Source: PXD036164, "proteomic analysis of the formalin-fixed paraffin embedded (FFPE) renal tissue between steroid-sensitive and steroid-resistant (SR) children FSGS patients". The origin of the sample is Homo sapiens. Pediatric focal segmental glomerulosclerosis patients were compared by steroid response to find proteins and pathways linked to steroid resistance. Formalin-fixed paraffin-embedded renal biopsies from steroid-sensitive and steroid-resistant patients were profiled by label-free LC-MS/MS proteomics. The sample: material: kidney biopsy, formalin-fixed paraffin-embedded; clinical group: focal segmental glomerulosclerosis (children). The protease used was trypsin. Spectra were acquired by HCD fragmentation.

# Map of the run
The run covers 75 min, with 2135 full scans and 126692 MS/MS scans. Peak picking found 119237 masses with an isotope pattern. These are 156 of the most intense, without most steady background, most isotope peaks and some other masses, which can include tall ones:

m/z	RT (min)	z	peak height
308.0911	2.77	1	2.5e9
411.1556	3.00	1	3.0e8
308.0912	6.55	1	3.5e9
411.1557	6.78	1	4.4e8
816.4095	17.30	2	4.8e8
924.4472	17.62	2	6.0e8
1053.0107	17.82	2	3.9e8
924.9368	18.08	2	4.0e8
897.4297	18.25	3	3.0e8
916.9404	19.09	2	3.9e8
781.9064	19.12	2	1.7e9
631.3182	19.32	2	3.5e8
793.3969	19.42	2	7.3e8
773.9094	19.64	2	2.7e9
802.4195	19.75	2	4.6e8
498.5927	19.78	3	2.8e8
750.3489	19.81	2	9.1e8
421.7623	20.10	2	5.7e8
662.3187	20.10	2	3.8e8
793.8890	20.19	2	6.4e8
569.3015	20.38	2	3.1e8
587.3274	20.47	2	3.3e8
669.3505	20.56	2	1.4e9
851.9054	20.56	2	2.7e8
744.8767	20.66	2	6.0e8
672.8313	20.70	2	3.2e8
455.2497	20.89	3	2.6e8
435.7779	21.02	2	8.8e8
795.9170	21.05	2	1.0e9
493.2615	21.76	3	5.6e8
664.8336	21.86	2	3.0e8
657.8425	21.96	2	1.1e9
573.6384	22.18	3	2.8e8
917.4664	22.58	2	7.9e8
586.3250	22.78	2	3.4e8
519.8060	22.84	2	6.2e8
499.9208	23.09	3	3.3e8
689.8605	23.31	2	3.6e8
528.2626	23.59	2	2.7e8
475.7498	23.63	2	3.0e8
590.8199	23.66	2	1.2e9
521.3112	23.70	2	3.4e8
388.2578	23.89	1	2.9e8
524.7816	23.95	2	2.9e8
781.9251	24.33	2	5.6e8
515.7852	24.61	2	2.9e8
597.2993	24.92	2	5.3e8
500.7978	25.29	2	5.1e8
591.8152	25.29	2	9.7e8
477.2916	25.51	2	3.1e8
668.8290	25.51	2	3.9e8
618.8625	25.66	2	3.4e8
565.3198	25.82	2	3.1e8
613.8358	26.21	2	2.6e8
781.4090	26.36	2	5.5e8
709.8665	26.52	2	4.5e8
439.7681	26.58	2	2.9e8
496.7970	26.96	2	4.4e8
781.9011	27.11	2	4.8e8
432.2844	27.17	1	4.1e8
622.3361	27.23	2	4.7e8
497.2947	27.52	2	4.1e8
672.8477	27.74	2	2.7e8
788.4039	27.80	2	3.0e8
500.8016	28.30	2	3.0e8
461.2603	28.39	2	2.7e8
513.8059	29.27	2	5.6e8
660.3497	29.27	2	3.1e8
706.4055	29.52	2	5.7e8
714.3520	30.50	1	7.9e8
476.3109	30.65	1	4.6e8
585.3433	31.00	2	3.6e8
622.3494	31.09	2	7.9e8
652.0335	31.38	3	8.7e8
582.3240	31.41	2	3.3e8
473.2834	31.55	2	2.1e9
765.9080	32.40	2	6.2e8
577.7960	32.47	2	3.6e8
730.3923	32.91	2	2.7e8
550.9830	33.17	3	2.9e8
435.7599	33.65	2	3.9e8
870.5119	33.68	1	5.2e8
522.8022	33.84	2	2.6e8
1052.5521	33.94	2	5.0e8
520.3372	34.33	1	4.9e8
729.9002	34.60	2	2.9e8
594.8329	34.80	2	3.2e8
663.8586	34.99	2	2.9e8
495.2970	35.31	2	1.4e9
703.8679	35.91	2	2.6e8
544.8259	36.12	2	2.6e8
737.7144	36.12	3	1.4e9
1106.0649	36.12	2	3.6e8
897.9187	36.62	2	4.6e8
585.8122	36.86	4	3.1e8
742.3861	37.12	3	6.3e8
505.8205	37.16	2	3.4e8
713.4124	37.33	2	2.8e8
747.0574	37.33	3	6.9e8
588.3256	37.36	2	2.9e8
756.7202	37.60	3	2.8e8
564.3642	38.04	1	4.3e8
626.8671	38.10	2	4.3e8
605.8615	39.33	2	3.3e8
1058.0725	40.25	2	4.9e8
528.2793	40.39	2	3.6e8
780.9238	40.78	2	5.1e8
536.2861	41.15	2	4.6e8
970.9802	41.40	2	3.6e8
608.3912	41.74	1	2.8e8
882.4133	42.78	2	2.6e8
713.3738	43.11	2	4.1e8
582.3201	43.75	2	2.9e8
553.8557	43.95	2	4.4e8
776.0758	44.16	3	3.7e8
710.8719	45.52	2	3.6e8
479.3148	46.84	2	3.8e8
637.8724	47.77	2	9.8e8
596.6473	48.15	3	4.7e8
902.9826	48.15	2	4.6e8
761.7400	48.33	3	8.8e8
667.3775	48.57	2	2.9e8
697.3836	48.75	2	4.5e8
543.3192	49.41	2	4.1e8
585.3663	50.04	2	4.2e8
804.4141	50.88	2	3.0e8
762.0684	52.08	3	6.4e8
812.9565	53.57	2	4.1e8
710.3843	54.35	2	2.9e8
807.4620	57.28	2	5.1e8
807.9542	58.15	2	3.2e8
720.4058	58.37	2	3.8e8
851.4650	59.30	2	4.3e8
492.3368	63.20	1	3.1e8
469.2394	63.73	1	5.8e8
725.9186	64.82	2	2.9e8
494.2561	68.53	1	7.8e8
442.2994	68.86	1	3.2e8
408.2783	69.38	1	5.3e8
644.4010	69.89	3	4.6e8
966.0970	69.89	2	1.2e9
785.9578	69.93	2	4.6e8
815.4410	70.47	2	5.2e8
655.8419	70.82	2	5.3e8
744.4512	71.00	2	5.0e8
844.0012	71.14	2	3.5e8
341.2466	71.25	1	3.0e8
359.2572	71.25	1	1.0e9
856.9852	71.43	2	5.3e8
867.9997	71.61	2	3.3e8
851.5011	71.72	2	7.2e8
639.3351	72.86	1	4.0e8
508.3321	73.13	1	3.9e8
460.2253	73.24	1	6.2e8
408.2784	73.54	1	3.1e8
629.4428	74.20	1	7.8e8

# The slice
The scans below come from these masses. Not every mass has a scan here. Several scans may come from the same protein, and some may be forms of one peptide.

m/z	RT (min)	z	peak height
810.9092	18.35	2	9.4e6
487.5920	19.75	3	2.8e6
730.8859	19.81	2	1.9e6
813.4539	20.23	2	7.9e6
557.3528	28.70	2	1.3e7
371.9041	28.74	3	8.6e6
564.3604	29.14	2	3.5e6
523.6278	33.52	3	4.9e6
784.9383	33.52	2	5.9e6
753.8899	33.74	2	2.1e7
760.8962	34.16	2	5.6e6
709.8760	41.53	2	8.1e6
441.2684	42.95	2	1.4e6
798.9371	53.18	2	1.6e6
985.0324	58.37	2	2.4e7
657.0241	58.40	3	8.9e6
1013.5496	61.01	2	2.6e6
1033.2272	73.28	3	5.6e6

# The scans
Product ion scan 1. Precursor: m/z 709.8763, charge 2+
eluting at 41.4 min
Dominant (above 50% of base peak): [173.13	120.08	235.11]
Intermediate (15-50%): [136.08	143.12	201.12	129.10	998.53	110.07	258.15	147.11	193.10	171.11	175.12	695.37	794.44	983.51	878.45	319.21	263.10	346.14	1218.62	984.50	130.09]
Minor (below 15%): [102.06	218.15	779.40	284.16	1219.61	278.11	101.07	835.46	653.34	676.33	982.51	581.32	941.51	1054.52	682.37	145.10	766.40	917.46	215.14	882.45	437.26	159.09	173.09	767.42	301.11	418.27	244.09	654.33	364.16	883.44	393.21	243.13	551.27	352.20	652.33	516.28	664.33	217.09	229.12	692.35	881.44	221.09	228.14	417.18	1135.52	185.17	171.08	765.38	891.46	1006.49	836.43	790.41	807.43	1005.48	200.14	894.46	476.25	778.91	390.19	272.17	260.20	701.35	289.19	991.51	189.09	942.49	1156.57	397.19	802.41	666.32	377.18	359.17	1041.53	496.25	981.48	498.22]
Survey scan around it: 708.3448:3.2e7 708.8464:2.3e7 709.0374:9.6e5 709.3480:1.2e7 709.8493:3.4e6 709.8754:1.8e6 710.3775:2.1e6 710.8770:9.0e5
Best hit: SLGYGFVNYVTAK - 99%
Source protein: ELAV-like protein 1 (ELAVL1, Q15717)
Assignments:
120.08	F immonium
129.10	y1-H2O
130.09	y1-NH3
136.08	Y immonium
147.11	y1
173.13	a2
200.14	y2-H2O
201.12	b2
218.15	y2
258.15	b3
278.11	internal GYG
377.18	internal VNY
418.27	y4
476.25	internal VNYV
695.37	y6
701.35	precursor-NH3²⁺
794.44	y7
941.51	y8
998.53	y9
1218.62	y11

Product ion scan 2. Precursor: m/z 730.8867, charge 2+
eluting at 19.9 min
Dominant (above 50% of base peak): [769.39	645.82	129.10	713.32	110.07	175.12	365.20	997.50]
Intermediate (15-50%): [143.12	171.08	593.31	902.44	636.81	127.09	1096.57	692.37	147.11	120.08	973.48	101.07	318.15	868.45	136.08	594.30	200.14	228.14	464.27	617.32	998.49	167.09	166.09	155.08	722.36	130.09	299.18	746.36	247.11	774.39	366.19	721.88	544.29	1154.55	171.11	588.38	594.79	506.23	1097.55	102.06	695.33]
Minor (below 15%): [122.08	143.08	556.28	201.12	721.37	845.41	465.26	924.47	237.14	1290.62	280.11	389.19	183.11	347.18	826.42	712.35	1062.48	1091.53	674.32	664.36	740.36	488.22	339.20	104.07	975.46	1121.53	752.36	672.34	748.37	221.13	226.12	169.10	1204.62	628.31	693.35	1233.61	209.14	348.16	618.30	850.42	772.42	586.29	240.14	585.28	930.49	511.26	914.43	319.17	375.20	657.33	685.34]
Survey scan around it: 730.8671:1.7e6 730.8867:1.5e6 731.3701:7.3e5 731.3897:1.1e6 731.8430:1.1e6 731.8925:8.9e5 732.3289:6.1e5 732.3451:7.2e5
Best hit: GIH(+57.02)VEVPPAEAER - 45%; or (+57.02)-GIHVEVPPAEAER - 20%
Same sequence; the site is what is uncertain.
Source protein: Electron transfer flavoprotein subunit beta (ETFB, P38117), if the peptide is right
Assignments (first sequence):
102.06	E immonium
110.07	H immonium
143.12	a2
171.11	b2
175.12	y1
347.18	b3-H2O
365.20	b3
375.20	y3
464.27	b4
593.31	b5
672.34	y6
692.37	b6
721.88	precursor-H2O²⁺
722.36	precursor-NH3²⁺
752.36	y7-NH3
769.39	y7
868.45	y8
997.50	y9
1096.57	y10

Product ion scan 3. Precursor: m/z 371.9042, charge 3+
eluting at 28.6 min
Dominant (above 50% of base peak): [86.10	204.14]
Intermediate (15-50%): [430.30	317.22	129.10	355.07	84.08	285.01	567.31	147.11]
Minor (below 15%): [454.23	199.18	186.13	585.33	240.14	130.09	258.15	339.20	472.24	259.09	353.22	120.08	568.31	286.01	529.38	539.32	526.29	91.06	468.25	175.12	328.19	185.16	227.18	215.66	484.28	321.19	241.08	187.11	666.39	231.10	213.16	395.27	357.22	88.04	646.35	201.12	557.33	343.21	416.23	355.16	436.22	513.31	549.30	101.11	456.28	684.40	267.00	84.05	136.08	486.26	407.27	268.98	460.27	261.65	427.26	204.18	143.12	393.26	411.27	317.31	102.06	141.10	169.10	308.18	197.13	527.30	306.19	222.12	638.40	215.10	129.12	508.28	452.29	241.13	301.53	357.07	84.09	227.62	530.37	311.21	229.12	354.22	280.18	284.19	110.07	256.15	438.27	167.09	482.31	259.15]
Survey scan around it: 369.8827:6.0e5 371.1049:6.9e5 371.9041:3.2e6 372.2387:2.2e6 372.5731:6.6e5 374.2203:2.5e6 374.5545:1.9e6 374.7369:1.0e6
Best hit: EKVDLVLLGK - 99%
Source protein: Electron transfer flavoprotein subunit beta (ETFB, P38117)
Assignments:
84.05	E-H2O immonium
84.08	K-NH3 immonium
86.10	L/I immonium
88.04	D immonium
101.11	K immonium
102.06	a1
129.10	y1-H2O
130.09	y1-NH3
147.11	y1
185.16	internal LV-CO
186.13	y2-H2O
187.11	y2-NH3
199.18	internal LL-CO
201.12	internal DL-CO
204.14	y2
213.16	internal LV
215.66	y4²⁺
227.18	internal LL
227.62	b4-H2O²⁺
229.12	internal DL
240.14	b2-H2O
258.15	b2
317.22	y3
339.20	b3-H2O
357.22	b3
430.30	y4
454.23	b4-H2O
472.24	b4
529.38	y5
557.33	a5
567.31	b5-H2O
585.33	b5
666.39	b6-H2O
684.40	b6

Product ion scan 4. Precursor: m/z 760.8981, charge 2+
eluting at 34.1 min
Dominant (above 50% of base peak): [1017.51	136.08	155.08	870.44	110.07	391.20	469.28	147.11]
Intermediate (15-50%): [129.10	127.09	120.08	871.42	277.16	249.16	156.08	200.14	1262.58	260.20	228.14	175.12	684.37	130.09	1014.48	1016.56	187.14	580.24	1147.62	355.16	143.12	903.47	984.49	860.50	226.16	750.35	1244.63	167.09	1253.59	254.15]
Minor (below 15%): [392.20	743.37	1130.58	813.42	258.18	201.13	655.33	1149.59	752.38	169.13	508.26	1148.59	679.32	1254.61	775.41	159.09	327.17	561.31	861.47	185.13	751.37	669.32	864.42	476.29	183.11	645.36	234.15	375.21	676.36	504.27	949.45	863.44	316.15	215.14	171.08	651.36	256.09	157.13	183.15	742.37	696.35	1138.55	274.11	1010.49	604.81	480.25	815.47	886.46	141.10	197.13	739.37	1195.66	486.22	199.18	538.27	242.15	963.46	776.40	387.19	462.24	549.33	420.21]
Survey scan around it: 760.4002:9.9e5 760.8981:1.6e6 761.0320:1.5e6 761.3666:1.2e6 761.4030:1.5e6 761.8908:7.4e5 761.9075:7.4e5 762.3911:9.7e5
Best hit: no peptide assigned

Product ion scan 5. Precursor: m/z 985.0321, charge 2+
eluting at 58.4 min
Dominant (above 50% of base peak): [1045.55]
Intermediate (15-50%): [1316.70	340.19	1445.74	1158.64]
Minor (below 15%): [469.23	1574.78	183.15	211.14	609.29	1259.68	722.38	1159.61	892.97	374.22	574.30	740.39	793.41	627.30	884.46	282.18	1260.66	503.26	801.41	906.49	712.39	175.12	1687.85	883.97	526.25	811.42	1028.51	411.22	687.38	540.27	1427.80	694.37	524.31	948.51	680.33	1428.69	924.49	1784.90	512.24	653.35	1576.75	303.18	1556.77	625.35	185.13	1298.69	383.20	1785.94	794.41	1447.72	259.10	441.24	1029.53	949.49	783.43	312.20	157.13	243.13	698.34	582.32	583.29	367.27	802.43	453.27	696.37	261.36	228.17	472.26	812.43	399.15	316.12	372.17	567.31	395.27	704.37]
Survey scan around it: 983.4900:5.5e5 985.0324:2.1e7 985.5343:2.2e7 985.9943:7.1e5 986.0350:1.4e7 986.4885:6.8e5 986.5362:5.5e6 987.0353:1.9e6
Best hit: IAPLEEGTLPFNLAEAQR - 99%
Source protein: Electrogenic aspartate/glutamate antiporter SLC25A13, mitochondrial (SLC25A13, Q9UJS0)
Assignments:
157.13	a2
175.12	y1
183.15	internal PL-CO
185.13	b2
211.14	internal PL
243.13	internal LE
259.10	internal EE
282.18	b3
303.18	y2
312.20	internal TLP
316.12	internal EEG
340.19	internal PLE
367.27	a4
374.22	y3
395.27	b4
411.22	internal APLE
469.23	internal PLEE
472.26	internal LPFN
503.26	y4
524.31	b5
526.25	internal PLEEG
574.30	y5
627.30	internal PLEEGT
653.35	b6
687.38	y6
783.43	a8
793.41	b8-H2O
801.41	y7
811.42	b8
883.97	y16-H2O²⁺
884.46	y16-NH3²⁺
892.97	y16²⁺
906.49	b9-H2O
924.49	b9
948.51	y8
1028.51	y9-NH3
1045.55	y9
1158.64	y10
1259.68	y11
1298.69	y12-H2O
1316.70	y12
1428.69	y13-NH3
1445.74	y13
1556.77	y14-H2O
1574.78	y14
1687.85	y15
1784.90	y16

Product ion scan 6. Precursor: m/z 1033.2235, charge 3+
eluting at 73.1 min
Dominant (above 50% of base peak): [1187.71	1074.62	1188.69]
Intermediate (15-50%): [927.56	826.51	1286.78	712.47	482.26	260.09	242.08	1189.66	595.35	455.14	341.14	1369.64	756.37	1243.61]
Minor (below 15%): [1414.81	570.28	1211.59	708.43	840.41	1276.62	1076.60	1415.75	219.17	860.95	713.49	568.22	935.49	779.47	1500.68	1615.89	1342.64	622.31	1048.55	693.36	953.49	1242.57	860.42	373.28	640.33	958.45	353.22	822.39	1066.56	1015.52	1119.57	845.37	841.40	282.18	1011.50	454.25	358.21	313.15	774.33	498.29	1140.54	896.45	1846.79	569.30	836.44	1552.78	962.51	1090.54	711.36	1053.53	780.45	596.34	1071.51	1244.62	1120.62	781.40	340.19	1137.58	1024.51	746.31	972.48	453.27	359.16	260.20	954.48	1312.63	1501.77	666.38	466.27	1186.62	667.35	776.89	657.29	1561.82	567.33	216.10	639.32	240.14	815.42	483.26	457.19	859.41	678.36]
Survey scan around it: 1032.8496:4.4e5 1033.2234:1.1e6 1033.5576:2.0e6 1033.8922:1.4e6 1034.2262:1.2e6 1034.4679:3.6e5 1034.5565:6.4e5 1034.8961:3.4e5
Best hit: no reliable match

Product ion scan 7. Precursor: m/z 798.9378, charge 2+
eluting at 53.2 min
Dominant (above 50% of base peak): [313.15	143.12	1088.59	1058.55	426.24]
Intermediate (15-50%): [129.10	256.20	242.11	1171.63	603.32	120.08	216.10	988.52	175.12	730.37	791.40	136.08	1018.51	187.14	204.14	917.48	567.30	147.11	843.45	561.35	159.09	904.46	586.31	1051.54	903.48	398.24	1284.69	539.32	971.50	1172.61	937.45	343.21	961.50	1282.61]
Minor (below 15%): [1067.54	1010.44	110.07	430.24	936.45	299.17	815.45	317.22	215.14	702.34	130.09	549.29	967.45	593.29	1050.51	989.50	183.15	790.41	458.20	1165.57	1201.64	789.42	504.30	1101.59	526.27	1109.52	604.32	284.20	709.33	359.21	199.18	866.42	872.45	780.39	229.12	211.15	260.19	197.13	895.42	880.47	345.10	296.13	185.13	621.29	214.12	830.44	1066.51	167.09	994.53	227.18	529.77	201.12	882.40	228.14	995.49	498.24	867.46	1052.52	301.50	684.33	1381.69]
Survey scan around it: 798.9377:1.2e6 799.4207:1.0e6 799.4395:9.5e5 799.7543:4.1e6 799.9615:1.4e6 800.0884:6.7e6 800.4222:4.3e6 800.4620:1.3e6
Best hit: (+27.99)-NVALLSQLYHSPAR - 90%
Source protein: ELAV-like protein 1 (ELAVL1, Q15717)
Assignments:
110.07	H immonium
136.08	Y immonium
175.12	y1
214.12	a2
242.11	b2
284.20	internal VAL
313.15	b3
343.21	y3
398.24	a4
426.24	b4
430.24	y4
529.77	y9²⁺
539.32	b5
549.29	y5-H2O
567.30	y5
586.31	y10²⁺
730.37	y6
790.41	precursor-NH3²⁺
843.45	y7
971.50	y8
1058.55	y9
1171.63	y10
1284.69	y11

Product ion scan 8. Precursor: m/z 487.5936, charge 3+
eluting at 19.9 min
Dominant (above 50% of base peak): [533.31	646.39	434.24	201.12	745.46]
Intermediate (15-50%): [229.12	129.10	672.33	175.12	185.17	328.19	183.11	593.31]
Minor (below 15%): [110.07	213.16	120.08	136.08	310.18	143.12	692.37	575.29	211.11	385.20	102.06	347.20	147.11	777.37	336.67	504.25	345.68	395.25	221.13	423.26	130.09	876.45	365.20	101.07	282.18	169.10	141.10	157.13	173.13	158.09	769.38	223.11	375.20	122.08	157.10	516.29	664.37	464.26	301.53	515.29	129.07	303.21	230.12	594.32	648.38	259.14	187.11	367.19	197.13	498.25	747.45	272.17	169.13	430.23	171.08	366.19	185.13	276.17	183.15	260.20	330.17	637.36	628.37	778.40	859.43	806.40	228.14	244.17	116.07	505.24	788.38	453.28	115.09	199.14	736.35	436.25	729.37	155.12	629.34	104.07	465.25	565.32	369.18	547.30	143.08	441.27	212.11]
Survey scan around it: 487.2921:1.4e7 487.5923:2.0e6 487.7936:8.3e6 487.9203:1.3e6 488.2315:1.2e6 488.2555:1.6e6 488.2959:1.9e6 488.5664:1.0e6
Best hit: (+57.02)-GIHVEVPPAEAER - 50%; or GIH(+57.02)VEVPPAEAER - 15%
Same sequence; the site is what is uncertain.
Source protein: Electron transfer flavoprotein subunit beta (ETFB, P38117), if the peptide is right
Assignments (first sequence):
102.06	E immonium
110.07	H immonium
158.09	y1-NH3
175.12	y1
228.14	b2
336.67	y6²⁺
365.20	b3
375.20	y3
385.20	y7²⁺
464.26	b4
504.25	y4
575.29	y5
593.31	b5
672.33	y6
692.37	b6
769.38	y7

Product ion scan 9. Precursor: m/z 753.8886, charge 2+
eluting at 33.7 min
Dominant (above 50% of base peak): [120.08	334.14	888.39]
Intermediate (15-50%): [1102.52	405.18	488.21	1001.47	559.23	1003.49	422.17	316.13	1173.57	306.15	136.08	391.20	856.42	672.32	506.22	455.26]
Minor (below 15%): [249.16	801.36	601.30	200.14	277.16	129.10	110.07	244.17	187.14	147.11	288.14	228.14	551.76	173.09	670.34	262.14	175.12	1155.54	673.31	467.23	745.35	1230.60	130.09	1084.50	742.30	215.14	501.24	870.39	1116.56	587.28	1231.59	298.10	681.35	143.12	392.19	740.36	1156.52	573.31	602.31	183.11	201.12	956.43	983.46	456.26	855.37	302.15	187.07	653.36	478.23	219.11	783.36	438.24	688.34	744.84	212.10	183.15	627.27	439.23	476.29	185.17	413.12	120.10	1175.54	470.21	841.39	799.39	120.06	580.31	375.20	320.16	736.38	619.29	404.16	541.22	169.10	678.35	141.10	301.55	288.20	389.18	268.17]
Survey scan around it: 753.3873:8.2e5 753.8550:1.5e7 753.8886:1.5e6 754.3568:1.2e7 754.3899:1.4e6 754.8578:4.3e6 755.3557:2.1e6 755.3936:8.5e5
Best hit: YLNIFGESQPNPK - 99%
Source protein: Electrogenic aspartate/glutamate antiporter SLC25A13, mitochondrial (SLC25A13, Q9UJS0)
Assignments:
120.08	F immonium
129.10	y1-H2O
130.09	y1-NH3
136.08	Y immonium
147.11	y1
244.17	y2
249.16	a2
277.16	b2
316.13	internal FGE-H2O
334.14	internal FGE
391.20	b3
438.24	y4-NH3
455.26	y4
799.39	y7
856.42	y8
1003.49	y9
1116.56	y10
1230.60	y11

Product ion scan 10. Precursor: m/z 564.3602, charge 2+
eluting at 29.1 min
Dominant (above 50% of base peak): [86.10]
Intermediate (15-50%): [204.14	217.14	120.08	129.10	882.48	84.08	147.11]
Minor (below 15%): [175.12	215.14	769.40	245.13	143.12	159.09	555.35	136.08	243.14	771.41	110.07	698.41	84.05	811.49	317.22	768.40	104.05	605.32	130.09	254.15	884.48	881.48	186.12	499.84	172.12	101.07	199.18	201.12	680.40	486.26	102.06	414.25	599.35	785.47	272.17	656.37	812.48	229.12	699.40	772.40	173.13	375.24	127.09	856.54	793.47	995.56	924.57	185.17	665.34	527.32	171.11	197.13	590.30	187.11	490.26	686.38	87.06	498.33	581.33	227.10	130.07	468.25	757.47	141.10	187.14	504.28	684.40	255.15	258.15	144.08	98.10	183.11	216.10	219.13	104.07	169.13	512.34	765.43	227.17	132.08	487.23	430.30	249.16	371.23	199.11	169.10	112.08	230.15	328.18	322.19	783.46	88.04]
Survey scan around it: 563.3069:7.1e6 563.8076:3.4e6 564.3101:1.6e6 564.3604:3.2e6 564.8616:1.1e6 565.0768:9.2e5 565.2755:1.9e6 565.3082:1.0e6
Compared with scan 3, this peptide measures about 14.02 Da heavier. Shared peaks include that scan's y1, y2, y3 and y4. Shifted by that mass: scan 3's b3 to 371.23, b4 to 486.26, b5 to 599.35, b6 to 698.41.
Best hit: EK(+14.02)VDLVLLGK - 80%; or E(+14.02)KVDLVLLGK - 10%
Same sequence; the site is what is uncertain.
Source protein: Electron transfer flavoprotein subunit beta (ETFB, P38117)
Assignments (first sequence):
84.05	E-H2O immonium
84.08	K-NH3 immonium
86.10	L/I immonium
88.04	D immonium
102.06	a1
129.10	y1-H2O
130.09	y1-NH3
147.11	y1
186.12	y2-H2O
187.11	y2-NH3
204.14	y2
254.15	b2-H2O
317.22	y3
371.23	b3
430.30	y4
468.25	b4-H2O
486.26	b4
499.84	y9²⁺
512.34	y5-NH3
555.35	precursor-H2O²⁺
581.33	b5-H2O
599.35	b5
680.40	b6-H2O
698.41	b6
757.47	y7
793.47	b7-H2O
811.49	b7
856.54	y8
924.57	b8

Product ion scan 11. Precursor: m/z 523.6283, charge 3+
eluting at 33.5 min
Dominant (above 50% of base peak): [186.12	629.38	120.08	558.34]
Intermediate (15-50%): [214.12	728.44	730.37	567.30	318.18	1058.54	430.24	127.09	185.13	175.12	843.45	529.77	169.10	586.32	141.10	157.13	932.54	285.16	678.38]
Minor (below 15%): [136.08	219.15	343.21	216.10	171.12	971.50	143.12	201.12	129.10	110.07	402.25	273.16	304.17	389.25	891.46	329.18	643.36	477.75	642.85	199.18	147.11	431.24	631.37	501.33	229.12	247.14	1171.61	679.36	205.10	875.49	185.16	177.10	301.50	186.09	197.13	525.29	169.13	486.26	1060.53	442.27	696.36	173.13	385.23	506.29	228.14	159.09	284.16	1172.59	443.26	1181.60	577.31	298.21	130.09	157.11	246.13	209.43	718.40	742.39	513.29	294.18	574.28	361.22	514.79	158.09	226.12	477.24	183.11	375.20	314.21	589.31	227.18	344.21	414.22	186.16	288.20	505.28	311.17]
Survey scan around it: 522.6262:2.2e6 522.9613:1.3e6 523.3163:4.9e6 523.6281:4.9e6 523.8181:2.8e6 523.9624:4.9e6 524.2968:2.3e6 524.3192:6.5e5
Relative to scan 7, the neutral mass is about 28.00 Da lighter. Recurring here: that scan's y5, y6, y7, y8, y9, y9²⁺, y10 and y10²⁺. Moved by the same mass: that scan's b3 to 285.16.
Best hit: NVALLSQLYHSPAR - 99%
Source protein: ELAV-like protein 1 (ELAVL1, Q15717)
Assignments:
110.07	H immonium
136.08	Y immonium
158.09	y1-NH3
175.12	y1
186.12	a2
214.12	b2
284.16	y5²⁺
285.16	b3
298.21	internal ALL
314.21	internal LLS
329.18	internal LSQ
343.21	y3
430.24	y4
477.75	y8-NH3²⁺
486.26	y8²⁺
529.77	y9²⁺
567.30	y5
577.31	y10-H2O²⁺
586.32	y10²⁺
642.85	y11²⁺
678.38	y12²⁺
730.37	y6
843.45	y7
971.50	y8
1058.54	y9
1171.61	y10
Probably co-isolated: LGFVAGVINR, 2+, precursor 523.32. Ions: b2 171.12, b3 318.18, y3 402.25, y5 558.34, y6 629.38, y7 728.44, y9 932.54

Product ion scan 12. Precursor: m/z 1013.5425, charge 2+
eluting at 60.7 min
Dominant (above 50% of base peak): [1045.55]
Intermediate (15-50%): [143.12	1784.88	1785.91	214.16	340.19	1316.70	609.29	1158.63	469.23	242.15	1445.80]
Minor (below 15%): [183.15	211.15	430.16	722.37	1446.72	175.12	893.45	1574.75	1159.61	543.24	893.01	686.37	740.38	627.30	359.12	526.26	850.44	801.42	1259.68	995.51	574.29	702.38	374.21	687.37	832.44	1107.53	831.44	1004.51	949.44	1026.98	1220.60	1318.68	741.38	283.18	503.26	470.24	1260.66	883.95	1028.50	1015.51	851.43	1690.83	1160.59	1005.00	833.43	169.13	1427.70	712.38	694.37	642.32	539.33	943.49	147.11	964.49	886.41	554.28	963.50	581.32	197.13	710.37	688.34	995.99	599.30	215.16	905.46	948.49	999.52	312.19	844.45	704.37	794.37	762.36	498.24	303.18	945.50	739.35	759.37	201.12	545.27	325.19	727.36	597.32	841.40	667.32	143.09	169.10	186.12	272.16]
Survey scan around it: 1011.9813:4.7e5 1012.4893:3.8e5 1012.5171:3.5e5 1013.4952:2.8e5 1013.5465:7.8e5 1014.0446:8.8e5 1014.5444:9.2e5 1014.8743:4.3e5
Relative to scan 5, this peptide measures about 57.02 Da heavier. Recurring here: that scan's y6, y7, y8, y9, y10, y11, y12 and y14. Moved by the same mass: that scan's b2 to 242.15, b6 to 710.37.
Best hit: (+57.02)-IAPLEEGTLPFNLAEAQR - 70%
Source protein: Electrogenic aspartate/glutamate antiporter SLC25A13, mitochondrial (SLC25A13, Q9UJS0), if the peptide is right
Assignments:
143.12	a1
175.12	y1
214.16	a2
242.15	b2
303.18	y2
312.19	internal TLP
340.19	internal PLE
374.21	y3
469.23	internal PLEE
503.26	y4
574.29	y5
627.30	internal PLEEGT
687.37	y6
710.37	b6
801.42	y7
844.45	y15²⁺
850.44	b8-H2O
883.95	y16-H2O²⁺
948.49	y8
963.50	b9-H2O
1004.51	precursor-H2O²⁺
1028.50	y9-NH3
1045.55	y9
1158.63	y10
1259.68	y11
1316.70	y12
1574.75	y14

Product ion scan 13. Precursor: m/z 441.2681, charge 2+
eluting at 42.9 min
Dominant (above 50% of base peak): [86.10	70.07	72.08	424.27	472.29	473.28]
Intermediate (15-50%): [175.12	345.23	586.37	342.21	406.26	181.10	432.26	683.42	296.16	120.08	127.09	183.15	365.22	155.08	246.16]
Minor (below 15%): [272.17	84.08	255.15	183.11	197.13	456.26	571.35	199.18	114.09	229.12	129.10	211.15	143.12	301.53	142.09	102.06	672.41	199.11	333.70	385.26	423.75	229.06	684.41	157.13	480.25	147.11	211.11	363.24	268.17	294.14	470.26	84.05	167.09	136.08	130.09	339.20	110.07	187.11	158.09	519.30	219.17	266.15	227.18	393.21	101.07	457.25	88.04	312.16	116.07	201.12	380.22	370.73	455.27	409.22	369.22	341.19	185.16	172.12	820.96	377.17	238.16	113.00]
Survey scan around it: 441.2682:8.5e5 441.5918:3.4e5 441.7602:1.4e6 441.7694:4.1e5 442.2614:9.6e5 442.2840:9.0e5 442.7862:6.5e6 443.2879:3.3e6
Best hit: (+27.99)-LGPLQVAR - 90%
Source protein: Electron transfer flavoprotein subunit beta (ETFB, P38117)
Assignments:
70.07	P immonium
72.08	V immonium
84.05	Q-NH3 immonium
86.10	L/I immonium
101.07	Q immonium
114.09	a1
127.09	internal GP-CO
142.09	b1
155.08	internal GP
158.09	y1-NH3
175.12	y1
181.10	b2-H2O
183.15	internal PL-CO
199.11	b2
211.15	internal PL
246.16	y2
268.17	a3
296.16	b3
333.70	y6-NH3²⁺
342.21	y6²⁺
345.23	y3
370.73	y7²⁺
432.26	precursor-H2O²⁺
456.26	y4-NH3
473.28	y4
519.30	b5-H2O
586.37	y5
683.42	y6

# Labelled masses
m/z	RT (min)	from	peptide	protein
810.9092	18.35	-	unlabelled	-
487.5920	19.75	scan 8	(+57.02)-GIHVEVPPAEAER (uncertain)	ETFB, if the peptide is right
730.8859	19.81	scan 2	GIH(+57.02)VEVPPAEAER (only a guess)	ETFB, if the peptide is right
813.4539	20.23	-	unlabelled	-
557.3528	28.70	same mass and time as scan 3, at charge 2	EKVDLVLLGK	ETFB
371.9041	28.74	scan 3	EKVDLVLLGK	ETFB
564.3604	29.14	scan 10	EK(+14.02)VDLVLLGK (site uncertain)	ETFB
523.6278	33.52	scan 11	NVALLSQLYHSPAR	ELAVL1
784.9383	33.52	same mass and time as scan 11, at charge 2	NVALLSQLYHSPAR	ELAVL1
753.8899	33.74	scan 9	YLNIFGESQPNPK	SLC25A13
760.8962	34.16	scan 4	unlabelled	-
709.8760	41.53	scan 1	SLGYGFVNYVTAK	ELAVL1
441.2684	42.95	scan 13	(+27.99)-LGPLQVAR	ETFB
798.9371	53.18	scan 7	(+27.99)-NVALLSQLYHSPAR	ELAVL1
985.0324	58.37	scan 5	IAPLEEGTLPFNLAEAQR	SLC25A13
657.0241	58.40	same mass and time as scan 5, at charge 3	IAPLEEGTLPFNLAEAQR	SLC25A13
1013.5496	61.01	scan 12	(+57.02)-IAPLEEGTLPFNLAEAQR (uncertain)	SLC25A13, if the peptide is right
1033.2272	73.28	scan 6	unlabelled	-

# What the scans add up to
- Scans 1, 7 and 11: 2 peptides of ELAV-like protein 1 (ELAVL1, Q15717). These scans cover residues 60-72 and 192-205 of its 326 residues.
- Scans 3, 10 and 13: 2 peptides of Electron transfer flavoprotein subunit beta (ETFB, P38117). These scans cover residues 99-106 and 115-124 of its 255 residues. Scans 2 and 8 may belong here too.
- Scans 5 and 9: 2 peptides of Electrogenic aspartate/glutamate antiporter SLC25A13, mitochondrial (SLC25A13, Q9UJS0). These scans cover residues 44-56 and 293-310 of its 675 residues. Scan 12 may belong here too.